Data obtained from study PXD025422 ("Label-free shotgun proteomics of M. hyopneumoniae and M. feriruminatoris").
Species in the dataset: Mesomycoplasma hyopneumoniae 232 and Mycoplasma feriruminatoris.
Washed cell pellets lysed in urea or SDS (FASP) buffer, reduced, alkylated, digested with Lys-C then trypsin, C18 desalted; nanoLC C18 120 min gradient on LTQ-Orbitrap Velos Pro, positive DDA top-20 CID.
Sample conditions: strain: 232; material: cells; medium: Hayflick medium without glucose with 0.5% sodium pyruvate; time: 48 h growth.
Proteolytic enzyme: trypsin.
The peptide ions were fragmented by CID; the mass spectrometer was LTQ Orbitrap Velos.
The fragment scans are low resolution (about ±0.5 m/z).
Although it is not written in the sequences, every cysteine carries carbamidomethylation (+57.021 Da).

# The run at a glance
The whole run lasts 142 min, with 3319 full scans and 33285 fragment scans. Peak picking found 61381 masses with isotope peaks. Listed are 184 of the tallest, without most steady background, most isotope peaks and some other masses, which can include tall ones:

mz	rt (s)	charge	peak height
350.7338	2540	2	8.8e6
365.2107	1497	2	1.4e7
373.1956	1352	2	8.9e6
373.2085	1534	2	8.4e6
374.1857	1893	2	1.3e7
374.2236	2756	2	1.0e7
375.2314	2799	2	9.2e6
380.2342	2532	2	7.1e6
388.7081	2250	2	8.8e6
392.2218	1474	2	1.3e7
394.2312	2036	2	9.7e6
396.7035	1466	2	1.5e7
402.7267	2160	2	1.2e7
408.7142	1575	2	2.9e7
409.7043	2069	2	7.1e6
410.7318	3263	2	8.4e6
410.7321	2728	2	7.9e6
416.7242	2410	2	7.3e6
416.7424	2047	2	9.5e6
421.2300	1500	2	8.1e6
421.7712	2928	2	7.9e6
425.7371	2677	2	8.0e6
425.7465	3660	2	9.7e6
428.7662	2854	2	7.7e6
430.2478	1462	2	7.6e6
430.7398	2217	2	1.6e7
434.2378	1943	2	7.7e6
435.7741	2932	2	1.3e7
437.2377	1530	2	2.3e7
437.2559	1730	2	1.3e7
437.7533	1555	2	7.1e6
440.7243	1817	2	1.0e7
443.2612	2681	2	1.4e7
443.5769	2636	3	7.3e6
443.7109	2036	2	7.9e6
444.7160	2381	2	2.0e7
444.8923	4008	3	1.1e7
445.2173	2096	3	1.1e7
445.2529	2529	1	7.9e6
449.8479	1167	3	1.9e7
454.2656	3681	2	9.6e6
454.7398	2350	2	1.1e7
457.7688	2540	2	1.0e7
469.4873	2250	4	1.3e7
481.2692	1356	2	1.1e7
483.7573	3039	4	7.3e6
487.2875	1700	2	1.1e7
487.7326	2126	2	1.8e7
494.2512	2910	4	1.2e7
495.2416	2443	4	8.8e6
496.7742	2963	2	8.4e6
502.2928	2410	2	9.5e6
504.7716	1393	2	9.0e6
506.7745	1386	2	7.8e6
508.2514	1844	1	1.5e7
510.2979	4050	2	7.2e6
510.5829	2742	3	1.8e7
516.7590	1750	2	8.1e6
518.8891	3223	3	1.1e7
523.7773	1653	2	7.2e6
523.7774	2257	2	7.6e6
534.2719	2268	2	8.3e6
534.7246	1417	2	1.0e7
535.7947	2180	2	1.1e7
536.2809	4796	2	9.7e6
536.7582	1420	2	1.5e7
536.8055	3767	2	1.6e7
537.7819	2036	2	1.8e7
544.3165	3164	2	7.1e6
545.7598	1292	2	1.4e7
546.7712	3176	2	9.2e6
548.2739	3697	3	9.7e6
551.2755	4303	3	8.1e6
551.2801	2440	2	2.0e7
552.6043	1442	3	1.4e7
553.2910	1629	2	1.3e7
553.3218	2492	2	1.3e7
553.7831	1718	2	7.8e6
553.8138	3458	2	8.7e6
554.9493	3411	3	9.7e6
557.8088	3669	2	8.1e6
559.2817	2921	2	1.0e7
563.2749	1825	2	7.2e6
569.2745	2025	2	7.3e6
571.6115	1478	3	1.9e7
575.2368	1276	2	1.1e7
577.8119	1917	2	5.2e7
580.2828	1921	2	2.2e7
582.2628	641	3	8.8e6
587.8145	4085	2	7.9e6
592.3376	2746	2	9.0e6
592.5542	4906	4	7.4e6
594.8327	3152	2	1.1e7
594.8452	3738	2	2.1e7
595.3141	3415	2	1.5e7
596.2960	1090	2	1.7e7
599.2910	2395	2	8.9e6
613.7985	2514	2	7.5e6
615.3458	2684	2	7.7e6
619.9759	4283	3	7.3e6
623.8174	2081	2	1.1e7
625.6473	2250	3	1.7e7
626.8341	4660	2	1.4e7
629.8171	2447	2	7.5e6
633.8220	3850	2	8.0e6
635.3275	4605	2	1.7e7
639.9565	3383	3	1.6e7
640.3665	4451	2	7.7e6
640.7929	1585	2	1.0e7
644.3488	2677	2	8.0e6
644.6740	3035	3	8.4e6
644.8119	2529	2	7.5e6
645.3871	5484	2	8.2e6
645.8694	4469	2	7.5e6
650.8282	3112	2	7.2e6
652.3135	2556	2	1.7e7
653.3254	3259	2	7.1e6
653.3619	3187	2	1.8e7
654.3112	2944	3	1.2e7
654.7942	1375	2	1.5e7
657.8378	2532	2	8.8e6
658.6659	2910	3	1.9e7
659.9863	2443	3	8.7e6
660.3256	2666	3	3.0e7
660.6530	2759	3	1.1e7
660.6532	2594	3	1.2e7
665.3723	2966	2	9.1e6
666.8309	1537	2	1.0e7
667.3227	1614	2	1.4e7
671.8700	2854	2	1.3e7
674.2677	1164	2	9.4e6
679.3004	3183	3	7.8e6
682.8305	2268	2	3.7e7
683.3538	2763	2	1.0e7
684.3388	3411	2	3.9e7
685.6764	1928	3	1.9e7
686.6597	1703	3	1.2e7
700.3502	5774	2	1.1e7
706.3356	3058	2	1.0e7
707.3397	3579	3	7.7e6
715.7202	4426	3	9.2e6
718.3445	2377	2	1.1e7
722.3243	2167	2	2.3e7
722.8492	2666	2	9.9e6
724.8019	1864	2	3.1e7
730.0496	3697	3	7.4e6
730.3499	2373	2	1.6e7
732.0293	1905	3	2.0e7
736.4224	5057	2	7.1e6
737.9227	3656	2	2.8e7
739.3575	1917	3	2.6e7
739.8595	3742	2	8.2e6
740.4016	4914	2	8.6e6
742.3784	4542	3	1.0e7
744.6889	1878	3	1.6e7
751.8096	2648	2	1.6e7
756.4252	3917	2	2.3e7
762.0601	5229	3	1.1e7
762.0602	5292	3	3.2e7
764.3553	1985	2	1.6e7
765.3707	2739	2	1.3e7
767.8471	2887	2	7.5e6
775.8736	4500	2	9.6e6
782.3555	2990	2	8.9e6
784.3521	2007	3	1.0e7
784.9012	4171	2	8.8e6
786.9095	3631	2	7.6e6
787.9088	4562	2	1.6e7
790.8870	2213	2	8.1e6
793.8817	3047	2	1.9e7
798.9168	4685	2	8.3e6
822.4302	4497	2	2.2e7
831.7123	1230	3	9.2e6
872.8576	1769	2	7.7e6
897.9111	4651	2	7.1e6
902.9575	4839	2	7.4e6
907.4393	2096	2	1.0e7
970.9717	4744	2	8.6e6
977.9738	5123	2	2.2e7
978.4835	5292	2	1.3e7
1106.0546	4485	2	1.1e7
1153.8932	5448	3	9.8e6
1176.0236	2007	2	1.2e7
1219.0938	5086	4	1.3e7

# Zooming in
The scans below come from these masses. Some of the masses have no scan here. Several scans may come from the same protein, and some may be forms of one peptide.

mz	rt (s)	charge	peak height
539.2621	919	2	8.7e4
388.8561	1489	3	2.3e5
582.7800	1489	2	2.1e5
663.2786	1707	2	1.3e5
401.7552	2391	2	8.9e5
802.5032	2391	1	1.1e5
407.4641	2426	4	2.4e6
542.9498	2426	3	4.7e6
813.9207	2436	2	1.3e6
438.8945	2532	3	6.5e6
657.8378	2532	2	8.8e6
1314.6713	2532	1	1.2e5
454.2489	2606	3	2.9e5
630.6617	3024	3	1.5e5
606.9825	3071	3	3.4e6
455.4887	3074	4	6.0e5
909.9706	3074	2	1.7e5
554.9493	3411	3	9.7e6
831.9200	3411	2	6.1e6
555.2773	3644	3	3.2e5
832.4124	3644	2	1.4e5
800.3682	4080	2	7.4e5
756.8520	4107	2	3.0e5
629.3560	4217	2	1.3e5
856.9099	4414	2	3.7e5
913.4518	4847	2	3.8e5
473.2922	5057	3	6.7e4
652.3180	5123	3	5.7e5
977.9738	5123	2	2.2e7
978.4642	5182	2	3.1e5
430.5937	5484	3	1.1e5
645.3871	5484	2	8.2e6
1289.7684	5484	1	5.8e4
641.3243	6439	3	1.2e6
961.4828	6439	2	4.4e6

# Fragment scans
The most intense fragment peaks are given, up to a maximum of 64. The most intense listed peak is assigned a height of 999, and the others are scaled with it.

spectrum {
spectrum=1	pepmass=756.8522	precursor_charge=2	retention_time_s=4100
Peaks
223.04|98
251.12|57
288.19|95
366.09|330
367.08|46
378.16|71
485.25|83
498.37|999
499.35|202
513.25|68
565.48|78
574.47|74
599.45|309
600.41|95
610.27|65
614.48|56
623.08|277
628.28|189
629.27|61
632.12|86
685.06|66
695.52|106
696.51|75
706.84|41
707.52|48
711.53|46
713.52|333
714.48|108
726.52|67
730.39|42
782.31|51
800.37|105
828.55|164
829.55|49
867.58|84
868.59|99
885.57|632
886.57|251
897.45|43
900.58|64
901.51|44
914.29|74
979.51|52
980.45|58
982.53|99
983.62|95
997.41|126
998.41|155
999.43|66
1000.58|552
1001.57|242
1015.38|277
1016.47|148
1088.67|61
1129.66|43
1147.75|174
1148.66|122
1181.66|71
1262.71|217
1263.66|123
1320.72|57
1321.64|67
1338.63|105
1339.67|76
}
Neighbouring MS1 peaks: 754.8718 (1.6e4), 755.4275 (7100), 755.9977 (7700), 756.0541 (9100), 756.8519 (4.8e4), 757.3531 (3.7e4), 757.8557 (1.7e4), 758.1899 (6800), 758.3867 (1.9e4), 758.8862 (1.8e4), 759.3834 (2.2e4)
Assignments: y2 +IR 288.19, y4 +PI 498.37, y5 +T 599.45, y6 +N 713.52, y7 +D 828.55, y8 +G 885.57, y9 +D 1000.58, y10 +F 1147.75, y10^2 574.47, y11 +D 1262.71, y11^2 632.12, b2 +SY 251.12, b3 +D 366.09, b4 +F 513.25, b5 +D 628.28, b7 +GD 800.37, b8 +N 914.29, b9 +T 1015.38, b12 +PII 1338.63, y6-H2O 695.52, y8-H2O 867.58, y8-NH3 868.59, y9-H2O 982.53, y10-H2O 1129.66, y11-H2O^2 623.08, b5-H2O 610.27, b7-H2O 782.31, b8-NH3 897.45, b9-H2O 997.41, b9-NH3 998.41, b12-H2O 1320.72, b12-NH3 1321.64, a2 223.04, a4 485.25, b3 iso1 367.08, y4 iso1 499.35, y5 iso1 600.41, b5 iso1 629.27, y6 iso1 714.48, y7 iso1 829.55, y8 iso1 886.57, b9-NH3 iso1 999.43, y9 iso1 1001.57, b9 iso1 1016.47, y10 iso1 1148.66, y11 iso1 1263.66, b12 iso1 1339.67
Ranked matches:
* SYDFDGDNTPIIR: 0.99

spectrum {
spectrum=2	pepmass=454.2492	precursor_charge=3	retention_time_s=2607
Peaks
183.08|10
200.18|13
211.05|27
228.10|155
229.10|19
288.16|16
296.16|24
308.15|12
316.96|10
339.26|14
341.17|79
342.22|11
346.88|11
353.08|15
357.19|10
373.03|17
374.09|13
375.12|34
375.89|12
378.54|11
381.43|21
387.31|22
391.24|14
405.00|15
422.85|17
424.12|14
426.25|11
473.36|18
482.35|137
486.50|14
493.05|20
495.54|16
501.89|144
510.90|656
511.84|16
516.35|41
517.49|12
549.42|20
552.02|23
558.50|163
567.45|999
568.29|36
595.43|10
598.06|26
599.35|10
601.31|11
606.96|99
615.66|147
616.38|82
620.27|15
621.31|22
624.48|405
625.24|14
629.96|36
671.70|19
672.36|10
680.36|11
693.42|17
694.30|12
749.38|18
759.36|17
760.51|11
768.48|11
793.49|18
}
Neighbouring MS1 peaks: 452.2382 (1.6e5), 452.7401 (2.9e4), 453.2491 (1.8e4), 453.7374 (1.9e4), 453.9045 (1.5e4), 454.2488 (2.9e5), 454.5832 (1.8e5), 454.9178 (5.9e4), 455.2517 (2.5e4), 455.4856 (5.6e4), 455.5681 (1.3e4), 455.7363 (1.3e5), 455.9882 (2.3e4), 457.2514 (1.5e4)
Assignments: y7^2 375.12, y9^2 +TI 482.35, y11^2 +IG 567.45, y12^2 +N 624.48, b2 +IN 228.10, y11-H2O^2 558.50, b2-NH3 211.05, b10-H2O^2 or y10-H2O^2 501.89, y10^2 or b10^2 510.90, y12-H2O^2 or y12-NH3^2 615.66
Ranked matches:
* INIGTIGHVDHGK: 0.99

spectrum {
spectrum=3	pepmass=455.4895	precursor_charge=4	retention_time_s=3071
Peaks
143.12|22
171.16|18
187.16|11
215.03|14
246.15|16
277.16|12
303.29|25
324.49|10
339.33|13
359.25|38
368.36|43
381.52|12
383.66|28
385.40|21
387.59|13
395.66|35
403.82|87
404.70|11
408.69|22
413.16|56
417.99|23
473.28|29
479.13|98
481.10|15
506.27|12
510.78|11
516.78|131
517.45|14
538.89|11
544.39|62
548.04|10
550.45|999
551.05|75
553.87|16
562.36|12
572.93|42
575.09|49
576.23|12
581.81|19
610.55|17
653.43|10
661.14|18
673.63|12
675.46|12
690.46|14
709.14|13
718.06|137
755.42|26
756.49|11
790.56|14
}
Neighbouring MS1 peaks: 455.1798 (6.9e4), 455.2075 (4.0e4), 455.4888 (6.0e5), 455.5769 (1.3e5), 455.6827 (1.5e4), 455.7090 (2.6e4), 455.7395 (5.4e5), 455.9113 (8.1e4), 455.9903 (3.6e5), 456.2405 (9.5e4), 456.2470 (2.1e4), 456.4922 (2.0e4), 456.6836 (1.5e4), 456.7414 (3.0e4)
Assignments: y2 +KR 303.29, y9^2 575.09, y9^3 383.66, y12^2 +NTA 718.06, y12^3 479.13, y14^3 +TI 550.45, a2 143.12, y13^3 or b10-H2O^2 516.78
Ranked matches:
* GITINTAHIEYSTDKR: 0.99

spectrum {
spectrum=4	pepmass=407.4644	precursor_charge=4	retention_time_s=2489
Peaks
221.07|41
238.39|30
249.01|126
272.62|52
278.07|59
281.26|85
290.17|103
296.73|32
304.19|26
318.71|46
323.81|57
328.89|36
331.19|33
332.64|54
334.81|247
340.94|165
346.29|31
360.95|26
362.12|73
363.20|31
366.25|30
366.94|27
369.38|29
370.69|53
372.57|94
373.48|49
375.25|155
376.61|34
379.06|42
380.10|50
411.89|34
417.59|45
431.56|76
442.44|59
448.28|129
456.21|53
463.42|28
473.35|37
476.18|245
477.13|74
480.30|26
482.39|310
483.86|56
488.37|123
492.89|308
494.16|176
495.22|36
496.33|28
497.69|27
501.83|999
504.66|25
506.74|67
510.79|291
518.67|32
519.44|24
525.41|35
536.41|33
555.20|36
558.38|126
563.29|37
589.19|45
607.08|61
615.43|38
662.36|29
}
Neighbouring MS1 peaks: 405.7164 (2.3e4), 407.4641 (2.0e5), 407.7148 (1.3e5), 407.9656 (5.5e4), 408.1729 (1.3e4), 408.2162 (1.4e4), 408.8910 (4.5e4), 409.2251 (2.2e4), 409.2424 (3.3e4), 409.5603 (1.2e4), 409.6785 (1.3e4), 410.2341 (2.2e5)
Against scan 2, the neutral mass is about 266.10 Da heavier. The peaks in common include that scan's y7^2 and y9^2. Shifted by that mass: that scan's b2 to 494.16 (b4 here).
Assignments: y3 +HGK 340.94, y5 +VD 555.20, y7^2 +GH 375.25, y9^2 +TI 482.39, y10^2 +G 510.79, b3 +EHI 380.10, b4 +N 494.16, b5 +I 607.08, y10-H2O^2 501.83, b2-H2O 249.01, b4-H2O 476.18, b4 iso1 495.22
Ranked matches:
* EHINIGTIGHVDHGK: 0.99

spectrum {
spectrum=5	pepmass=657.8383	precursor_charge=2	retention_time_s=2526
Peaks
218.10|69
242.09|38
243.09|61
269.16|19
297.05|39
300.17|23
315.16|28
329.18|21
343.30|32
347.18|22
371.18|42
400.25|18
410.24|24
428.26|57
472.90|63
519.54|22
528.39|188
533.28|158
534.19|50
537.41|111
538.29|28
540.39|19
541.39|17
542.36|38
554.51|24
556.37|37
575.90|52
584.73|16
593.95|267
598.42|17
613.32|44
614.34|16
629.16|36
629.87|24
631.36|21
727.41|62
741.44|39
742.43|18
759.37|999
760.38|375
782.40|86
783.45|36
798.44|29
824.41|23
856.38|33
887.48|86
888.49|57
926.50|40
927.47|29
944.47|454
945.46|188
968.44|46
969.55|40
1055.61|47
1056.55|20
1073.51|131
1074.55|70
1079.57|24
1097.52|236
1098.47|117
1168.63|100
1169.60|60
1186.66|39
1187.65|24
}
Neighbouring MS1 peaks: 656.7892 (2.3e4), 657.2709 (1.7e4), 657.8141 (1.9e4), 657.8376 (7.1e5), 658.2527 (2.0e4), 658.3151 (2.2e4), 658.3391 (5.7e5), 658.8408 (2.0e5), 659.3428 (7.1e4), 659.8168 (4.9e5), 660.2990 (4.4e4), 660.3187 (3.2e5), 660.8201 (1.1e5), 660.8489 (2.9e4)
Assignments: y2 +AK 218.10, y3 +E 347.18, y4 +W 533.28, y6 +PE 759.37, y7 +K 887.48, y8 +G 944.47, y8^2 472.90, y9 +E 1073.51, y9^2 537.41, y10 +L 1186.66, y10^2 593.95, b3 +GAL 242.09, b4 +E 371.18, b5 +G 428.26, b6 +K 556.37, b8 +PE 782.40, b9 +W 968.44, b10 +E 1097.52, y3-H2O 329.18, y6-H2O 741.44, y8-H2O 926.50, y9-H2O 1055.61, b5-H2O 410.24, b10-H2O 1079.57, a5 400.25, y9-H2O^2 or a6 528.39, b11 or y10-H2O 1168.63, y4 iso1 534.19, y6 iso1 760.38, b8 iso1 783.45, y7 iso1 888.49, y8 iso1 945.46, y9 iso1 1074.55, b10 iso1 1098.47, y10 iso1 1187.65
Ranked matches:
* GALEGKPEWEAK: 0.99

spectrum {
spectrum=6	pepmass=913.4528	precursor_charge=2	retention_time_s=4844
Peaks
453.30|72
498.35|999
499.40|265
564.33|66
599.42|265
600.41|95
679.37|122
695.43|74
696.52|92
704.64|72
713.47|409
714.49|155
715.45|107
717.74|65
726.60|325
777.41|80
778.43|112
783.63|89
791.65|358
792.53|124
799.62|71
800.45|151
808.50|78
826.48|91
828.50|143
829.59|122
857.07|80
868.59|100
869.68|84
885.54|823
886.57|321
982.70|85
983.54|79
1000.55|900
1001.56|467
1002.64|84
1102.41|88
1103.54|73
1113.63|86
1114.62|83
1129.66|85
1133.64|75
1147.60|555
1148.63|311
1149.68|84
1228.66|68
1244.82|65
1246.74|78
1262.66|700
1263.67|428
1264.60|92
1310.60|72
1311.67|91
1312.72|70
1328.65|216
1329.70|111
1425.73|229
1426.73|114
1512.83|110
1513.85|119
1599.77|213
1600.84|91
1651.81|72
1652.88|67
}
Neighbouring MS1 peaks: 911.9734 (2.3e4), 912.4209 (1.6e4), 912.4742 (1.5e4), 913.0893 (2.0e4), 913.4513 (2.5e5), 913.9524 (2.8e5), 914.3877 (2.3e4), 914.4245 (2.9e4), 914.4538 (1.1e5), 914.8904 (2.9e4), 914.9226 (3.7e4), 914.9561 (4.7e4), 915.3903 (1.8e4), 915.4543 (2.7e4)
Compared with scan 1, the neutral mass is about 313.20 Da heavier. Shared peaks include scan 1's y4, y5, y6, y7, y8, y9, y10 and y11. Shifted by that mass: scan 1's b2 to 564.33 (b5 here), b3 to 679.37 (b6 here), b4 to 826.48 (b7 here), b7 to 1113.63 (b10 here), b9 to 1328.65 (b12 here).
Assignments: y4 498.35, y5 +T 599.42, y6 +N 713.47, y7 +D 828.50, y8 +G 885.54, y9 +D 1000.55, y10 +F 1147.60, y11 +D 1262.66, y12 +Y 1425.73, y13 +S 1512.83, y14 +S 1599.77, y14^2 800.45, y15^2 +L 857.07, b5 564.33, b6 +D 679.37, b7 +F 826.48, b10 +DGD 1113.63, b12 +NT 1328.65, b15 +PII 1651.81, y6-H2O 695.43, y6-NH3 696.52, y8-NH3 868.59, y10-H2O 1129.66, b7-H2O 808.50, b12-H2O 1310.60, b12-NH3 1311.67, y4 iso1 499.40, y5 iso1 600.41, y6 iso1 714.49, y8 iso1 886.57, y9 iso1 1001.56, y10 iso1 1148.63, y11 iso1 1263.67, b12-NH3 iso1 1312.72, b12 iso1 1329.70, y12 iso1 1426.73, y13 iso1 1513.85, y14 iso1 1600.84, b15 iso1 1652.88
Ranked matches:
* LLSSYDFDGDNTPIIR: 0.99

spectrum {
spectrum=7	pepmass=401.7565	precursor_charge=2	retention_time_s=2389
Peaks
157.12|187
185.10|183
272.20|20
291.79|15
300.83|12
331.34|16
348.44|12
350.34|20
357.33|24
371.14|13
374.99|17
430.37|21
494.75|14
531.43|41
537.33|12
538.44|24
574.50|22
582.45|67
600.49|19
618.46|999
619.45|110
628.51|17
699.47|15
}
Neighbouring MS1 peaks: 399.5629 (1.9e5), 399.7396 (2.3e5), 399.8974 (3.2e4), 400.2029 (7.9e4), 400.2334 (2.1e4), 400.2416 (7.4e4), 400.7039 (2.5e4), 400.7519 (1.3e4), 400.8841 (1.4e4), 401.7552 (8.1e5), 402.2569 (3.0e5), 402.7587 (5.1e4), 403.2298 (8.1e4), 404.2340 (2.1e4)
Assignments: y3 +LAK 331.34, y4 +V 430.37, y5 +T 531.43, y6 +S 618.46, b2 +AI 185.10, y7-H2O^2 357.33, a2 157.12, y6 iso1 619.45
Ranked matches:
* AISTVLAK: 0.99

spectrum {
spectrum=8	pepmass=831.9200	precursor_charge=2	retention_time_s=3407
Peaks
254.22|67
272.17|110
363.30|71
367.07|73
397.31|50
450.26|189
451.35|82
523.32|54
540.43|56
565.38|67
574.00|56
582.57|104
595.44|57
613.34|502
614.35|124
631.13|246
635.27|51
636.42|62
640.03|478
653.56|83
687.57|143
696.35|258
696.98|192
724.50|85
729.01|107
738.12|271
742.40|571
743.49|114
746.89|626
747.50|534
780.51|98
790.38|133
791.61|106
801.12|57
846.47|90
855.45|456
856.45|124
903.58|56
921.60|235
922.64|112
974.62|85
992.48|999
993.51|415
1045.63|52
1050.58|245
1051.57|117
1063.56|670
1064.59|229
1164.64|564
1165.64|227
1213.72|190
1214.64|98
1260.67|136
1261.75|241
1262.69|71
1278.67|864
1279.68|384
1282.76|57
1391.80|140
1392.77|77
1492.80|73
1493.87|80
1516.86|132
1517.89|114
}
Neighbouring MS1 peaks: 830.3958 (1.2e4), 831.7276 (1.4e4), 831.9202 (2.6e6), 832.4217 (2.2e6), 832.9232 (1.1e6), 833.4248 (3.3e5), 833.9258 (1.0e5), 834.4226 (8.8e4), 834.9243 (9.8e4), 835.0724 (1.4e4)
Assignments: y3 +TDK 363.30, y4 +S 450.26, y5 +Y 613.34, y6 +E 742.40, y7 +I 855.45, y8 +H 992.48, y9 +A 1063.56, y10 +T 1164.64, y11 +N 1278.67, y11^2 640.03, y12 +I 1391.80, y12^2 696.35, y13 +T 1492.80, y13^2 746.89, b3 +GIT 272.17, b9 921.60, b10 +E 1050.58, b11 +Y 1213.72, b14 +STD 1516.86, y5-H2O 595.44, y8-H2O 974.62, y9-H2O 1045.63, y9-H2O^2 523.32, y10-H2O^2 574.00, y11-H2O 1260.67, y12-H2O^2 687.57, y13-H2O^2 738.12, b3-H2O 254.22, b9-H2O 903.58, b12-H2O 1282.76, a8 780.51, y5 iso1 614.35, y6 iso1 743.49, y7 iso1 856.45, b9 iso1 922.64, y8 iso1 993.51, b10 iso1 1051.57, y9 iso1 1064.59, y10 iso1 1165.64, b11 iso1 1214.64, y11 iso1 1279.68, y12 iso1 1392.77, y13 iso1 1493.87, b14 iso1 1517.89
Ranked matches:
* GITINTAHIEYSTDK: 0.99

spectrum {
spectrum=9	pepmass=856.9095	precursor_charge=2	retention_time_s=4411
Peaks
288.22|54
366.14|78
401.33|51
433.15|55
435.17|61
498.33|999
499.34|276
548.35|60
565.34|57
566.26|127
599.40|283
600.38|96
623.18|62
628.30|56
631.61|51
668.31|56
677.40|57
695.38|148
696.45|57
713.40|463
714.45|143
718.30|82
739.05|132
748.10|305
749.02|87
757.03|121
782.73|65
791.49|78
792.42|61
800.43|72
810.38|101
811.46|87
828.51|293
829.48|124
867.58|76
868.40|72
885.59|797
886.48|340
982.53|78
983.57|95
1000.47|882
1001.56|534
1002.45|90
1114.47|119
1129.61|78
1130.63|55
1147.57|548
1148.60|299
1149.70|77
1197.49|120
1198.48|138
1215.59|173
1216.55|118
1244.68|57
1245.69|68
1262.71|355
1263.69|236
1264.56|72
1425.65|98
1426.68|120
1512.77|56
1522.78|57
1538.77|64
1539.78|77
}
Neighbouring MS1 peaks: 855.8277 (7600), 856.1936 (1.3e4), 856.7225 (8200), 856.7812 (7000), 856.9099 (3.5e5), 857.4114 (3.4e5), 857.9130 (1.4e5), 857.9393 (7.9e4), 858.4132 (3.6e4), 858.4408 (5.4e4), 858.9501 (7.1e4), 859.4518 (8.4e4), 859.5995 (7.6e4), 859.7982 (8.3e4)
Compared with scan 6, this peptide measures about 113.09 Da lighter. Shared peaks include that scan's y4, y5, y7, y8, y10, y11 and y13. Moved by the same mass: scan 6's b6 to 566.26 (b5 here), b12 to 1215.59 (b11 here), b15 to 1538.77 (b14 here).
Assignments: y3 +IIR 401.33, y4 +P 498.33, y5 +T 599.40, y7 +DN 828.51, y8 +G 885.59, y10 +FD 1147.57, y11 +D 1262.71, y13 +SY 1512.77, y13^2 757.03, b5 566.26, b10 1114.47, b11 +T 1215.59, b14 +PII 1538.77, y9-NH3 983.57, y10-H2O 1129.61, y10-H2O^2 565.34, y11-H2O 1244.68, y11-NH3 1245.69, y13-H2O^2 748.10, y14-H2O^2 791.49, b4-H2O 433.15, b5-H2O 548.35, b6-H2O 695.38, b7-H2O 810.38, b11-H2O 1197.49, b11-NH3 1198.48, b6 or y6 713.40, y9 or b9 1000.47, y12 or b13 1425.65, y4 iso1 499.34, y5 iso1 600.38, y7 iso1 829.48, y8 iso1 886.48, y10 iso1 1148.60, b11 iso1 1216.55, y11 iso1 1263.69, b14 iso1 1539.78
Ranked matches:
* LSSYDFDGDNTPIIR: 0.99

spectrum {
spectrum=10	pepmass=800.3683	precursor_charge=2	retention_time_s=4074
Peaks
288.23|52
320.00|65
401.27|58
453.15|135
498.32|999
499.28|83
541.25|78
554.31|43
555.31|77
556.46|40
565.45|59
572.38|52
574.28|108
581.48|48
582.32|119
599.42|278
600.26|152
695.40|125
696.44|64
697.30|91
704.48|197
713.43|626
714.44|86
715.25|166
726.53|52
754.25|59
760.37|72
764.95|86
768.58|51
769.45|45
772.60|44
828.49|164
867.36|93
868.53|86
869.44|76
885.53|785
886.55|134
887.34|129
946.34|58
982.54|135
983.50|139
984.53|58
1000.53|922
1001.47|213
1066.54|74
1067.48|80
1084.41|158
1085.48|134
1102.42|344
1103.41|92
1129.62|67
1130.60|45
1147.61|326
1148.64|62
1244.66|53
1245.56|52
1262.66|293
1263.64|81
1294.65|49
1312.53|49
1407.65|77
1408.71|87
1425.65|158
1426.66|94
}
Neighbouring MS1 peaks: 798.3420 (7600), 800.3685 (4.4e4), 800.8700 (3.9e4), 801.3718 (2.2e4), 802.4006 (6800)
Relative to scan 1, this peptide measures about 87.03 Da heavier. The peaks in common include scan 1's y5, y6, y7, y8, y9, y10, y10^2 and y11. Shifted by that mass: that scan's b3 to 453.15 (b4 here), b4 to 600.26 (b5 here), b5 to 715.25 (b6 here), b7 to 887.34 (b8 here), b9 to 1102.42 (b10 here).
Assignments: y2 +IR 288.23, y3 +I 401.27, y4 +P 498.32, y5 +T 599.42, y6 +N 713.43, y7 +D 828.49, y8 +G 885.53, y9 +D 1000.53, y10 +F 1147.61, y10^2 574.28, y11 +D 1262.66, b4 453.15, b5 +F 600.26, b6 +D 715.25, b8 +GD 887.34, b10 +NT 1102.42, b12 +PI 1312.53, y5-H2O 581.48, y6-H2O 695.40, y9-H2O 982.54, y10-H2O 1129.62, y10-H2O^2 565.45, y11-H2O 1244.66, y12-H2O^2 704.48, b6-H2O 697.30, b7-H2O 754.25, b10-H2O 1084.41, b12-H2O 1294.65, a5 572.38, b5-H2O or y5-NH3 582.32, y9-NH3 or b9-H2O 983.50, y12-NH3 or b13-NH3 1408.71, y12 or b13 1425.65, y4 iso1 499.28, y6 iso1 714.44, y8 iso1 886.55, b10-H2O iso1 1085.48, b10 iso1 1103.41, y10 iso1 1148.64, y11 iso1 1263.64
Ranked matches:
* SSYDFDGDNTPIIR: 0.99

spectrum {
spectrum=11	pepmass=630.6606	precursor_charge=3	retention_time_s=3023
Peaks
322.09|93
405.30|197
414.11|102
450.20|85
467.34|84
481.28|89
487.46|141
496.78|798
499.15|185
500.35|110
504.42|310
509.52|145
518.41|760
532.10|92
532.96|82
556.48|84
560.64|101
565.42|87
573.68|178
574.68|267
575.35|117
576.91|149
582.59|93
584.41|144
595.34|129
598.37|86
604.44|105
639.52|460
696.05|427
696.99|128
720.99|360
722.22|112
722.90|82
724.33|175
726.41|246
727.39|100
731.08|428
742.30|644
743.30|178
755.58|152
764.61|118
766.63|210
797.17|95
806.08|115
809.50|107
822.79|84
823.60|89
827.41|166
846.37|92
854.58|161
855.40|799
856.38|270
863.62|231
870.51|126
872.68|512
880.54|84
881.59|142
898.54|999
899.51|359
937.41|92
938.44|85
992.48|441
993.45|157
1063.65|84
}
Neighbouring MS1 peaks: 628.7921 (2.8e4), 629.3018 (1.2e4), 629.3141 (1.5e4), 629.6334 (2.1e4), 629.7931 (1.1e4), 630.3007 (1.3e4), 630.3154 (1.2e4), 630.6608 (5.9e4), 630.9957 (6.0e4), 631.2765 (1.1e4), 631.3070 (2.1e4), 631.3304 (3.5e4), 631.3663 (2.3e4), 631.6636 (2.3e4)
Relative to scan 8, this peptide measures about 227.13 Da heavier. The peaks in common include scan 8's y4, y6, y7, y8 and y12^2.
Assignments: y4 450.20, y6 +EY 742.30, y7 +I 855.40, y8 +H 992.48, y8^2 496.78, y12^2 696.05, b7 726.41, b8 +T 827.41, b9 +A 898.54, b10^2 +H 518.41, b12^2 +IE 639.52, b13^2 +Y 720.99, b14^2 +S 764.61, b16^2 +TD 872.68, y6-H2O 724.33, b14-H2O^2 755.58, b15-H2O^2 806.08, a6 584.41, b6-NH3 or y5-H2O 595.34, b7 iso1 727.39, y6 iso1 743.30, y7 iso1 856.38, b9 iso1 899.51, y8 iso1 993.45
Ranked matches:
* ARGITINTAHIEYSTDK: 0.99

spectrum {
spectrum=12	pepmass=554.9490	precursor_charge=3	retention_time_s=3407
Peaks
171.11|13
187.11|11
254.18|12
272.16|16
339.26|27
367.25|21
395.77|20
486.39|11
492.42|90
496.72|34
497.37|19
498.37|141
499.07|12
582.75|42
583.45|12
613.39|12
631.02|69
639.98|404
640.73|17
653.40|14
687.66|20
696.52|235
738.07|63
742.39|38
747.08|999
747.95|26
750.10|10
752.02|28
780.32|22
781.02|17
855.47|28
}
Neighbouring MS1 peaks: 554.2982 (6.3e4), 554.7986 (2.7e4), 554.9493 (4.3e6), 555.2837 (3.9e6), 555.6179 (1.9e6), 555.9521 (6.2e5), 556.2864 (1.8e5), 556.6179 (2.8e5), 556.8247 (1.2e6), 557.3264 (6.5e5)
The same neutral mass as scan 8, at another charge and at about the same time. Recurring here: scan 8's y6, y7, y11^2, y12^2 and y13^2.
Assignments: y6 742.39, y7 +I 855.47, y8^2 +H 496.72, y10^2 +TA 582.75, y11^2 +N 639.98, y12^2 +I 696.52, y13^2 +T 747.08, y13^3 498.37, y11-H2O^2 631.02, y13-H2O^2 738.07, y13-H2O^3 492.42, b4-H2O 367.25
Ranked matches:
* GITINTAHIEYSTDK: 0.99

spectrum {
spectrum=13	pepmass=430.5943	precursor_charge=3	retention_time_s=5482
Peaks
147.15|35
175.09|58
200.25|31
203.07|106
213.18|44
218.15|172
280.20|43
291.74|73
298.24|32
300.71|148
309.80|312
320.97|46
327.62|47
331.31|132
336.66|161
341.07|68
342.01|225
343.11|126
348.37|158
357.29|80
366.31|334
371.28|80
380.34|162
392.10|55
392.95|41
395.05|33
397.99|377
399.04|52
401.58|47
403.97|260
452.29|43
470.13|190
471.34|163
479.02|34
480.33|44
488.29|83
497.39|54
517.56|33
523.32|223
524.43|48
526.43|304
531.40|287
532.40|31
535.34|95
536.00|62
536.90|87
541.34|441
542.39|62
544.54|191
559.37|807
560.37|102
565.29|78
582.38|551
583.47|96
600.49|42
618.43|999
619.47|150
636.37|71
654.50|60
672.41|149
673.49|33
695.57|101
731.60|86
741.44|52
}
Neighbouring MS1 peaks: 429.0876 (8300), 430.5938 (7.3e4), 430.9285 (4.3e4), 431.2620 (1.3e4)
Relative to scan 7, this peptide measures about 487.26 Da heavier. Recurring here: scan 7's y3, y5 and y6. Shifted by that mass: that scan's b2 to 672.41 (b7 here).
Assignments: y1 +K 147.15, y2 +A 218.15, y3 +L 331.31, y5 +TV 531.40, y6 +S 618.43, y6^2 309.80, y7 +I 731.60, y7^2 366.31, y11^2 544.54, b2 +TT 203.07, b5 +LTA 488.29, b6 +A 559.37, b6^2 280.20, b7 +I 672.41, b7^2 336.66, b8^2 +S 380.34, b10^2 +TV 480.33, b11^2 +L 536.90, y6-H2O^2 300.71, y11-H2O^2 535.34, b3-H2O 298.24, b6-H2O 541.34, b8-H2O 741.44, b8-H2O^2 371.28, a2 175.09, y5 iso1 532.40, b6-H2O iso1 542.39, b6 iso1 560.37, y6 iso1 619.47, b7 iso1 673.49
Ranked matches:
* TTLTAAISTVLAK: 0.99

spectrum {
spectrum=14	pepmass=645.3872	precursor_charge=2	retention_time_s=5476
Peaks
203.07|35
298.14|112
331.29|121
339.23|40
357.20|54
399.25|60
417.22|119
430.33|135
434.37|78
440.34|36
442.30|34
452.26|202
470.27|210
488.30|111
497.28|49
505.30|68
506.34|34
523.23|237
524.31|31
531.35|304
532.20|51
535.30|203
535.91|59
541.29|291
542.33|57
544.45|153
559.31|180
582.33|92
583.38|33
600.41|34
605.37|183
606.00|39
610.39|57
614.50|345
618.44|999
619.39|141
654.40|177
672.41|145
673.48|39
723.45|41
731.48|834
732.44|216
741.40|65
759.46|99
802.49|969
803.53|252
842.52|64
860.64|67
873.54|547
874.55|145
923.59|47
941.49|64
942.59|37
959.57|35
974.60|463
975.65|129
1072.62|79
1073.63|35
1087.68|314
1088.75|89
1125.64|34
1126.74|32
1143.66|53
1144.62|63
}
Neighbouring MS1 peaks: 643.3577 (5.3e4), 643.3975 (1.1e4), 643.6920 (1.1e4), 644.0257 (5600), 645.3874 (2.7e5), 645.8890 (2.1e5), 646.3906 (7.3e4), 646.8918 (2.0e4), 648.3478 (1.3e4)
The same neutral mass as scan 13, at another charge and at about the same time. Recurring here: that scan's b5, b6, b7, y3, y5, y6, y7 and y11^2.
Assignments: y3 +LAK 331.29, y4 +V 430.33, y5 +T 531.35, y6 +S 618.44, y7 +I 731.48, y8 +A 802.49, y9 +A 873.54, y10 +T 974.60, y11 +L 1087.68, y11^2 544.45, b2 +TT 203.07, b4 +LT 417.22, b5 +A 488.30, b6 +A 559.31, b7 +I 672.41, b8 +S 759.46, b10 +TV 959.57, b11 +L 1072.62, b12 +A 1143.66, y6-H2O 600.41, y11-H2O^2 535.30, b3-H2O 298.14, b4-H2O 399.25, b5-H2O 470.27, b6-H2O 541.29, b7-H2O 654.40, b8-H2O 741.40, b9-H2O 842.52, b10-H2O 941.49, b12-H2O 1125.64, y5 iso1 532.20, y6 iso1 619.39, b7 iso1 673.48, y7 iso1 732.44, y8 iso1 803.53, y9 iso1 874.55, b10-H2O iso1 942.59, y10 iso1 975.65, b11 iso1 1073.63, y11 iso1 1088.75
Ranked matches:
* TTLTAAISTVLAK: 0.99

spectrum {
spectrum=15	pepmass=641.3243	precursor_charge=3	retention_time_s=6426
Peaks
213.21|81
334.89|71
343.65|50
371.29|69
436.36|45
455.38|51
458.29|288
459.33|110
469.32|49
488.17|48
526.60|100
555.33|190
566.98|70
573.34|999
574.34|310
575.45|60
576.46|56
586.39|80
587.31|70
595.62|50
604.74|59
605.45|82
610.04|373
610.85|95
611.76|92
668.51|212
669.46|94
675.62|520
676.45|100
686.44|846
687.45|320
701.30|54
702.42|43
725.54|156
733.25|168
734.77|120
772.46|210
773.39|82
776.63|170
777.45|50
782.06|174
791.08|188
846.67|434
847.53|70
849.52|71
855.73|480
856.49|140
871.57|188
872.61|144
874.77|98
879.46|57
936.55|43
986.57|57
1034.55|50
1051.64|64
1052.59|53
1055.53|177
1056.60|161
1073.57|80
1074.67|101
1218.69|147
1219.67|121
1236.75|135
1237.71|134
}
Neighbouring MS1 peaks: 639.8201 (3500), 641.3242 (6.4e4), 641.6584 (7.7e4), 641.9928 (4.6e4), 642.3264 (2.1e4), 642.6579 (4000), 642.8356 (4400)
Assignments: y3 +PVR 371.29, y4 +S 458.29, y5 +D 573.34, y6 +I 686.44, y6^2 343.65, y7 +Y 849.52, y8 +S 936.55, y9 +D 1051.64, y9^2 526.60, y13^2 734.77, y14^2 +L 791.08, y15^2 +E 855.73, b2 +VL 213.21, b4 +EL 455.38, b5 +M 586.39, b6 +D 701.30, b7 +A 772.46, b8 +V 871.57, b8^2 436.36, b9 +D 986.57, b10 +S 1073.57, b11 +Y 1236.75, b12^2 +I 675.62, b13^2 +D 733.25, b14^2 +S 776.63, b16^2 +PV 874.77, y5-H2O 555.33, y9-NH3 1034.55, y10-H2O^2 566.98, y13-H2O^2 725.54, y14-H2O^2 782.06, y15-H2O^2 846.67, b10-H2O 1055.53, b11-H2O^2 610.04, y4 iso1 459.33, y5 iso1 574.34, y6 iso1 687.45, b7 iso1 773.39, y9 iso1 1052.59
Ranked matches:
* VLELMDAVDSYIDSPVR: 0.99

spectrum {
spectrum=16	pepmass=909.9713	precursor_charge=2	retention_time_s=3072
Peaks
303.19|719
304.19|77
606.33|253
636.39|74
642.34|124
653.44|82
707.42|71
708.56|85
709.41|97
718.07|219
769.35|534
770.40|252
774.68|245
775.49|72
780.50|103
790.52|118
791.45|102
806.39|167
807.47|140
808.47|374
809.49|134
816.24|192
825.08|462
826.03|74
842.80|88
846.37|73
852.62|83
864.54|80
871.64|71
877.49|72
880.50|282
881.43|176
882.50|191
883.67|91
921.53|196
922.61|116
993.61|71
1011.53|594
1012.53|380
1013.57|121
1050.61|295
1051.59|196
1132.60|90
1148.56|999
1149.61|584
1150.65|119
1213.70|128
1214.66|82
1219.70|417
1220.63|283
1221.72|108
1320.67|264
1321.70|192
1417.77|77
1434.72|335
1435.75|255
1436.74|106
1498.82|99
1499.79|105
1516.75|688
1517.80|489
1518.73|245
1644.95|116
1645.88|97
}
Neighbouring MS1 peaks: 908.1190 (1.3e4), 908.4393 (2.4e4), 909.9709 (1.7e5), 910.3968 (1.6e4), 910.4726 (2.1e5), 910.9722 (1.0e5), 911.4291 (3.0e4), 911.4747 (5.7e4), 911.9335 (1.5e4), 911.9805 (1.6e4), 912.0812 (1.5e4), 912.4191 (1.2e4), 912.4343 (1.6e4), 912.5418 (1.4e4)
Relative to scan 8, this peptide measures about 156.10 Da heavier. The peaks in common include that scan's b9, b10, b11 and b14. Moved by the same mass: that scan's y4 to 606.33 (y5 here), y5 to 769.35 (y6 here), y7 to 1011.53 (y8 here), y8 to 1148.56 (y9 here), y9 to 1219.70 (y10 here).
Assignments: y2 +KR 303.19, y5 +STD 606.33, y6 +Y 769.35, y8 +IE 1011.53, y9 +H 1148.56, y10 +A 1219.70, y11 +T 1320.67, y12 +N 1434.72, y12^2 718.07, y13^2 +I 774.68, y14^2 +T 825.08, b8 808.47, b9 +I 921.53, b10 +E 1050.61, b11 +Y 1213.70, b14 +STD 1516.75, b15 +K 1644.95, y7-H2O 880.50, y8-H2O 993.61, y12-NH3 1417.77, b7-H2O 653.44, b8-H2O 790.52, b14-H2O 1498.82, b14-NH3 1499.79, a8 780.50, y6 iso1 770.40, b8 iso1 809.49, b9 iso1 922.61, y8 iso1 1012.53, b10 iso1 1051.59, y9 iso1 1149.61, b11 iso1 1214.66, y10 iso1 1220.63, y11 iso1 1321.70, y12 iso1 1435.75, b14 iso1 1517.80, b15 iso1 1645.88
Ranked matches:
* GITINTAHIEYSTDKR: 0.99

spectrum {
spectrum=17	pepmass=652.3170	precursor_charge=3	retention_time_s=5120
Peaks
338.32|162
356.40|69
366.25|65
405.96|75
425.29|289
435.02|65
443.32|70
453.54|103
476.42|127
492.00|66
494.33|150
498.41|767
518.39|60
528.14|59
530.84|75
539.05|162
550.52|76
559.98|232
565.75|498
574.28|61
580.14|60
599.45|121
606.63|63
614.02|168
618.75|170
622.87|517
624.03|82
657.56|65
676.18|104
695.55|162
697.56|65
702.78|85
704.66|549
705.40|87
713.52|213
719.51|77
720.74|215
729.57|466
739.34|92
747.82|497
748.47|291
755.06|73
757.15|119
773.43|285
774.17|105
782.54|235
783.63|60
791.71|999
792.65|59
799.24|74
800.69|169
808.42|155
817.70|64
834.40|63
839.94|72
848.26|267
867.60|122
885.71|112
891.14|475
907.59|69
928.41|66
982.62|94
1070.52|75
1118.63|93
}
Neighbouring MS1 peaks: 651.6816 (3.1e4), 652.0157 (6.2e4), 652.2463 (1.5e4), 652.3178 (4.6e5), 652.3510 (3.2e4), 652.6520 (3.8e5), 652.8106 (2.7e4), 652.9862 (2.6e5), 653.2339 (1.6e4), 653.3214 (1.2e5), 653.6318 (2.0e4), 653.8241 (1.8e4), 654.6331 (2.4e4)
Against scan 6, this peptide measures about 129.04 Da heavier. Recurring here: scan 6's y4, y5, y8 and y14^2. Moved by the same mass: that scan's b6 to 808.42 (b7 here).
Assignments: y4 498.41, y5 +T 599.45, y8 +GDN 885.71, y10^2 +FD 574.28, y13^2 +SYD 757.15, y14^2 +S 800.69, b3 +ELL 356.40, b7 808.42, b9 +FD 1070.52, b13^2 729.57, b15^2 +PI 834.40, b16^2 +I 891.14, y6-H2O 695.55, y11-H2O^2 622.87, b3-H2O 338.32, b4-H2O 425.29, y6 or y12^2 713.52
Ranked matches:
* ELLSSYDFDGDNTPIIR: 0.90

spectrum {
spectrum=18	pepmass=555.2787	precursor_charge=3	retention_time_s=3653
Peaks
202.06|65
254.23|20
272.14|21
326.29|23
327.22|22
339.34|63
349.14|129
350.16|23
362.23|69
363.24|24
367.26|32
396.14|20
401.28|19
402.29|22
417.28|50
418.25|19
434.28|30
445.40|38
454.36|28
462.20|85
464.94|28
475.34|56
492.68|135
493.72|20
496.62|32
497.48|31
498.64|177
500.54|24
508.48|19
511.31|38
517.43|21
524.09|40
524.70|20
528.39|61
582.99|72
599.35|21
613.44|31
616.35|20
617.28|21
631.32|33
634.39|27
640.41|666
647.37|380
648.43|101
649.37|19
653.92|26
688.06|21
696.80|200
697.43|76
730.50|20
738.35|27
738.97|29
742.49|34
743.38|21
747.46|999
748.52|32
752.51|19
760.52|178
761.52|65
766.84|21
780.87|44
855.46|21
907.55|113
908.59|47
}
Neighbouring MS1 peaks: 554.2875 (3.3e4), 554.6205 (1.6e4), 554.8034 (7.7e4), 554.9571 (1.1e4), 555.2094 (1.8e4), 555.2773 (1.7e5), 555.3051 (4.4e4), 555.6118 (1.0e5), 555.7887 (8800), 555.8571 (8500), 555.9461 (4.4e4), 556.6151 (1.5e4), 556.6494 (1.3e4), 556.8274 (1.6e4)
Relative to scan 8, this peptide measures about 0.99 Da heavier. Shared peaks include that scan's b3, y7, y11^2 and y12^2.
Assignments: y7 855.46, y11^2 640.41, y12^2 +I 696.80, y13^2 +T 747.46, y13^3 498.64, b3 +GIT 272.14, b9^2 462.20, y13-H2O^3 492.68, b4-H2O 367.26
Ranked matches:
* GITIN[Deamidated]TAHIEYSTDK: 0.98

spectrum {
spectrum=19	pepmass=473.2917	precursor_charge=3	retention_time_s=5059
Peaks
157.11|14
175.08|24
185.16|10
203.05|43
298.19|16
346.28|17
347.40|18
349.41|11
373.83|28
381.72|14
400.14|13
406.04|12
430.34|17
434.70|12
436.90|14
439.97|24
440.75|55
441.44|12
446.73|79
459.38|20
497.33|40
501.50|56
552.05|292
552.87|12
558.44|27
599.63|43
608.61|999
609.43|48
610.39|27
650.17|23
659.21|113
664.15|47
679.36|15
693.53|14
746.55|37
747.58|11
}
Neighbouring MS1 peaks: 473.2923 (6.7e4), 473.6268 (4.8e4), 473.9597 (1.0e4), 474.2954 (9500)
Against scan 13, this peptide measures about 128.09 Da heavier. Recurring here: scan 13's b2. Moved by the same mass, divided by the ion's charge: scan 13's y3 to 459.38 (y4 here), y6 to 746.55 (y7 here), y6^2 to 373.83 (y7^2 here), y11^2 to 608.61 (y12^2 here).
Assignments: y4 459.38, y5 +V 558.44, y7 +ST 746.55, y7^2 373.83, y10^2 +AAI 501.50, y11^2 +T 552.05, y12^2 +L 608.61, y13^2 +T 659.21, b2 +TT 203.05, a2 175.08, y7 iso1 747.58
Ranked matches:
* TTLTAAISTVLAKK: 0.99

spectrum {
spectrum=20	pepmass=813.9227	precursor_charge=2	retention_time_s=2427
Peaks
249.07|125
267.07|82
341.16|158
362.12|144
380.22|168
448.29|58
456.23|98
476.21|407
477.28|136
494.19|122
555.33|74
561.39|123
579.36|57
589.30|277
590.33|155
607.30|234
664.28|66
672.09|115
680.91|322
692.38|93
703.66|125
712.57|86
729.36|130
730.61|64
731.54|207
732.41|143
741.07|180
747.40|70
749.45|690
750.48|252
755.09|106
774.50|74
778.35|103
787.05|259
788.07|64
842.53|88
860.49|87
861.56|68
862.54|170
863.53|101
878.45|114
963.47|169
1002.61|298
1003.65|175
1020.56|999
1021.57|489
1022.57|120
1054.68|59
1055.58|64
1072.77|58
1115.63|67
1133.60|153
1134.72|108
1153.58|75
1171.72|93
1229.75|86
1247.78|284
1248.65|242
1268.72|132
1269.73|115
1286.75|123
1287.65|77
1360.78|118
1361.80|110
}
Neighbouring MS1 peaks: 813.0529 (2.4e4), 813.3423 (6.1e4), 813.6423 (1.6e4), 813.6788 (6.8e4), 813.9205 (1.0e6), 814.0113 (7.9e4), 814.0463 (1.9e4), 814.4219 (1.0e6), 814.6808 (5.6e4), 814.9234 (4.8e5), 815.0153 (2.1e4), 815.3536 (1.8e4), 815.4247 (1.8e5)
The same neutral mass as scan 4, at another charge. Shared peaks include scan 4's b3, b4, b5, y3 and y5.
Assignments: y3 +HGK 341.16, y4 +D 456.23, y5 +V 555.33, y6 +H 692.38, y7 +G 749.45, y8 +I 862.54, y9 +T 963.47, y10 +G 1020.56, y11 +I 1133.60, y12 +N 1247.78, y13 +I 1360.78, y13^2 680.91, b2 +EH 267.07, b3 +I 380.22, b4 +N 494.19, b5 +I 607.30, b6 +G 664.28, b8 +TI 878.45, b10 +GH 1072.77, b11 +V 1171.72, b12 +D 1286.75, b13^2 +H 712.57, y11-H2O 1115.63, b2-H2O 249.07, b3-H2O 362.12, b4-H2O 476.21, b5-H2O 589.30, b7-H2O 747.40, b8-H2O 860.49, b10-H2O 1054.68, b10-NH3 1055.58, b11-H2O 1153.58, b12-H2O 1268.72, a5 579.36, y7 iso1 750.48, y8 iso1 863.53, y10 iso1 1021.57, y11 iso1 1134.72, y12 iso1 1248.65, b12-H2O iso1 1269.73, b12 iso1 1287.65, y13 iso1 1361.80
Ranked matches:
* EHINIGTIGHVDHGK: 0.99

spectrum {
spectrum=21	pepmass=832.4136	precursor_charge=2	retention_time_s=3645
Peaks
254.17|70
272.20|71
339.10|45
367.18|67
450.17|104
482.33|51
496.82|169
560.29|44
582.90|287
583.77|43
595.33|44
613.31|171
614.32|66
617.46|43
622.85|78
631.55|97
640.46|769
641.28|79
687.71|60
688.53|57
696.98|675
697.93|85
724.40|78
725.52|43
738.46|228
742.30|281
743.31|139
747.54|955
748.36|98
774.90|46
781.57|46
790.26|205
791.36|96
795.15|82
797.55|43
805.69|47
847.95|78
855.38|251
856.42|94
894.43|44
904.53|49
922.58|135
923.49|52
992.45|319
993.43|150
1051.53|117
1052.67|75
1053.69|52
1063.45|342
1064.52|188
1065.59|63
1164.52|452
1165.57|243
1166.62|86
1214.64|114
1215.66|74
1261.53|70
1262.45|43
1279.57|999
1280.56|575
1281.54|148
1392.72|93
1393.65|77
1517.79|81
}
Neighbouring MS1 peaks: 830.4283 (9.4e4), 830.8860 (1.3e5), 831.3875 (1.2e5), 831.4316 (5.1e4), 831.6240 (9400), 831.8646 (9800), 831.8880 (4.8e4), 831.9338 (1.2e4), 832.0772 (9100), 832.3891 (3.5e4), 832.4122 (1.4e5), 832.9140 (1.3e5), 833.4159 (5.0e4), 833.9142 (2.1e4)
Same neutral mass as scan 18, at another charge and at about the same time. Shared peaks include scan 18's b3, y7, y11^2, y12^2 and y13^2.
Assignments: y4 450.17, y5 +Y 613.31, y6 +E 742.30, y7 +I 855.38, y8 +H 992.45, y8^2 496.82, y9 +A 1063.45, y10 +T 1164.52, y10^2 582.90, y11 +N[Deamidated] 1279.57, y11^2 640.46, y12 +I 1392.72, y12^2 696.98, y13^2 +T 747.54, b3 +GIT 272.20, b9 922.58, b10 +E 1051.53, b11 +Y 1214.64, b14 +STD 1517.79, y5-H2O 595.33, y6-H2O 724.40, y11-H2O 1261.53, y13-H2O^2 738.46, b3-H2O 254.17, b4-H2O 367.18, b5-H2O 482.33, b9-H2O 904.53, a9 894.43, y5 iso1 614.32, y6-H2O iso1 725.52, y6 iso1 743.31, y7 iso1 856.42, b9 iso1 923.49, y8 iso1 993.43, b10 iso1 1052.67, y9 iso1 1064.52, y10 iso1 1165.57, b11 iso1 1215.66, y11 iso1 1280.56, y12 iso1 1393.65
Ranked matches:
* GITIN[Deamidated]TAHIEYSTDK: 0.98

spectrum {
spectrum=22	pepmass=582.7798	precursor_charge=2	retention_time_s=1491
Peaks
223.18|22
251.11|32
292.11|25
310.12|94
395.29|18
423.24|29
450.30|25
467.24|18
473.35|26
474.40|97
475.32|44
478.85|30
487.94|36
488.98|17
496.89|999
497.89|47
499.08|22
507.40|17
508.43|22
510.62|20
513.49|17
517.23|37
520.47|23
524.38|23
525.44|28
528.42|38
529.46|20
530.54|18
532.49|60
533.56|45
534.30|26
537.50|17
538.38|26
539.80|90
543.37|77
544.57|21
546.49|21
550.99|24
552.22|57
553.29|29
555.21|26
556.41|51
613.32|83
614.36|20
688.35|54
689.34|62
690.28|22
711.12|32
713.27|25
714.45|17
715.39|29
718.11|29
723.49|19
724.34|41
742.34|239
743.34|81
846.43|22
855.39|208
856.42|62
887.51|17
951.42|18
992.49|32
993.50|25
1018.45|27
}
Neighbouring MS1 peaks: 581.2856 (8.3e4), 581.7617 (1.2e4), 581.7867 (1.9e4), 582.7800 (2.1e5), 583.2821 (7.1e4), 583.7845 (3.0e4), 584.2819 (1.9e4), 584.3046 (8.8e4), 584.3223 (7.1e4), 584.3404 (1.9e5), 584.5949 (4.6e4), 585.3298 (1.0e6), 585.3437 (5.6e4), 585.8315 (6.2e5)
Relative to scan 12, the neutral mass is about 498.28 Da lighter. The peaks in common include that scan's y6, y7 and y8^2.
Assignments: y4 450.30, y5 +Y 613.32, y6 +E 742.34, y7 +I 855.39, y8 +H 992.49, y8^2 496.89, b3 +TAH 310.12, b4 +I 423.24, b5 +E 552.22, b6 +Y 715.39, b9 +STD 1018.45, y6-H2O 724.34, b3-H2O 292.11, b5-H2O 534.30, y5 iso1 614.36, y6 iso1 743.34, y7 iso1 856.42, y8 iso1 993.50
Ranked matches:
* TAHIEYSTDK: 0.99

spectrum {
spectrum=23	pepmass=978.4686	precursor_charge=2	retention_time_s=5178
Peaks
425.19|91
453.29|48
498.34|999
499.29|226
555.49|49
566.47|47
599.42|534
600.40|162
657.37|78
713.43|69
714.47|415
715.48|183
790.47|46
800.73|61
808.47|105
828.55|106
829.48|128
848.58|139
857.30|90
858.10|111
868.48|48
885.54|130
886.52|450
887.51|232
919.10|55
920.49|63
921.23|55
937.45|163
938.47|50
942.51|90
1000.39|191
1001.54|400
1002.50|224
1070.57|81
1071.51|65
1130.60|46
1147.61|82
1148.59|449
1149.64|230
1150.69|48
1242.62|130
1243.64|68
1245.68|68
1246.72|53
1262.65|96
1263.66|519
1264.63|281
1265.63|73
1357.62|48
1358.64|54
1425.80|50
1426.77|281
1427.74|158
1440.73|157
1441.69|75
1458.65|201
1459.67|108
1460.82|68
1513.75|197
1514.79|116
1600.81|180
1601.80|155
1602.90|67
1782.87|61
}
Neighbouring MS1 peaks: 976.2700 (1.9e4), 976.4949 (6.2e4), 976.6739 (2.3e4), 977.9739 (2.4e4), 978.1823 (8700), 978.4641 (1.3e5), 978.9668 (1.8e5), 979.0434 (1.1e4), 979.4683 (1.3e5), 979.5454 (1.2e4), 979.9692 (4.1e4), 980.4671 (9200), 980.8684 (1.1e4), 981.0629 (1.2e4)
Relative to scan 17, the neutral mass is about 0.99 Da heavier. The peaks in common include that scan's b7, b9, y4 and y5.
Assignments: y4 498.34, y5 +T 599.42, y6 +N[Deamidated] 714.47, y7 +D 829.48, y8 +G 886.52, y9 +D 1001.54, y10 +F 1148.59, y11 +D 1263.66, y12 +Y 1426.77, y13 +S 1513.75, y14 +S 1600.81, b7 808.47, b9 +FD 1070.57, b11 +GD 1242.62, b12 +N[Deamidated] 1357.62, b13 +T 1458.65, y8-H2O 868.48, y10-H2O 1130.60, y11-H2O 1245.68, y15-H2O^2 848.58, b4-H2O 425.19, b7-H2O 790.47, b8-H2O 937.45, b13-H2O 1440.73, y4 iso1 499.29, y5 iso1 600.40, y6 iso1 715.48, y8 iso1 887.51, y9 iso1 1002.50, b9 iso1 1071.51, y10 iso1 1149.64, b11 iso1 1243.64, y11-H2O iso1 1246.72, y11 iso1 1264.63, y12 iso1 1427.74, b13 iso1 1459.67, y13 iso1 1514.79, y14 iso1 1601.80
Ranked matches:
* ELLSSYDFDGDN[Deamidated]TPIIR: 0.98

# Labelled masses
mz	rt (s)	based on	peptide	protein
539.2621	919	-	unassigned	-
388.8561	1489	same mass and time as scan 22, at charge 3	TAHIEYSTDK	tuf
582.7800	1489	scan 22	TAHIEYSTDK	tuf
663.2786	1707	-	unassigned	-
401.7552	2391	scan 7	AISTVLAK	tuf
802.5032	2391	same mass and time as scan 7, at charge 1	AISTVLAK	tuf
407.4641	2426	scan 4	EHINIGTIGHVDHGK	tuf
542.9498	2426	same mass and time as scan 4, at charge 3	EHINIGTIGHVDHGK	tuf
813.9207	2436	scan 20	EHINIGTIGHVDHGK	tuf
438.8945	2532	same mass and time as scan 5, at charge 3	GALEGKPEWEAK	tuf
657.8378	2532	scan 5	GALEGKPEWEAK	tuf
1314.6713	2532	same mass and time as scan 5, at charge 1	GALEGKPEWEAK	tuf
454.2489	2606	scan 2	INIGTIGHVDHGK	tuf
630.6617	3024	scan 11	ARGITINTAHIEYSTDK	tuf
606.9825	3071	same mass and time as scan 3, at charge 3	GITINTAHIEYSTDKR	tuf
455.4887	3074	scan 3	GITINTAHIEYSTDKR	tuf
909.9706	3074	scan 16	GITINTAHIEYSTDKR	tuf
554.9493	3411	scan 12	GITINTAHIEYSTDK	tuf
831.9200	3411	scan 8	GITINTAHIEYSTDK	tuf
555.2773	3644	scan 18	GITIN[Deamidated]TAHIEYSTDK	tuf
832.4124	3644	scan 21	GITIN[Deamidated]TAHIEYSTDK	tuf
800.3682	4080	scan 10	SSYDFDGDNTPIIR	tuf
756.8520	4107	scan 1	SYDFDGDNTPIIR	tuf
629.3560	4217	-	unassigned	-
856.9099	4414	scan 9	LSSYDFDGDNTPIIR	tuf
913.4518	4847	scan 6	LLSSYDFDGDNTPIIR	tuf
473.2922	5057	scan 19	TTLTAAISTVLAKK	tuf
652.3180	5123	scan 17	ELLSSYDFDGDNTPIIR	tuf
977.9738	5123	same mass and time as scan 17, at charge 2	ELLSSYDFDGDNTPIIR	tuf
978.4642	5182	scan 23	ELLSSYDFDGDN[Deamidated]TPIIR	tuf
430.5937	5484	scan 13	TTLTAAISTVLAK	tuf
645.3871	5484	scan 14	TTLTAAISTVLAK	tuf
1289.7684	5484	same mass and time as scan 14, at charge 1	TTLTAAISTVLAK	tuf
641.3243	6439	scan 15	VLELMDAVDSYIDSPVR	tuf
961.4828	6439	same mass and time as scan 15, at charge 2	VLELMDAVDSYIDSPVR	tuf

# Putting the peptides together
- Scans 1, 2, 3, 4, 5, 6, 7, 8, 9, 10, 11, 12, 13, 14, 15, 16, 17, 18, 19, 20, 21, 22 and 23: 16 peptides of Elongation factor Tu (tuf, Q600B6, Mesomycoplasma hyopneumoniae). These scans cover residues 17-45, 64-81, 163-179 and 184-212 of its 402 residues.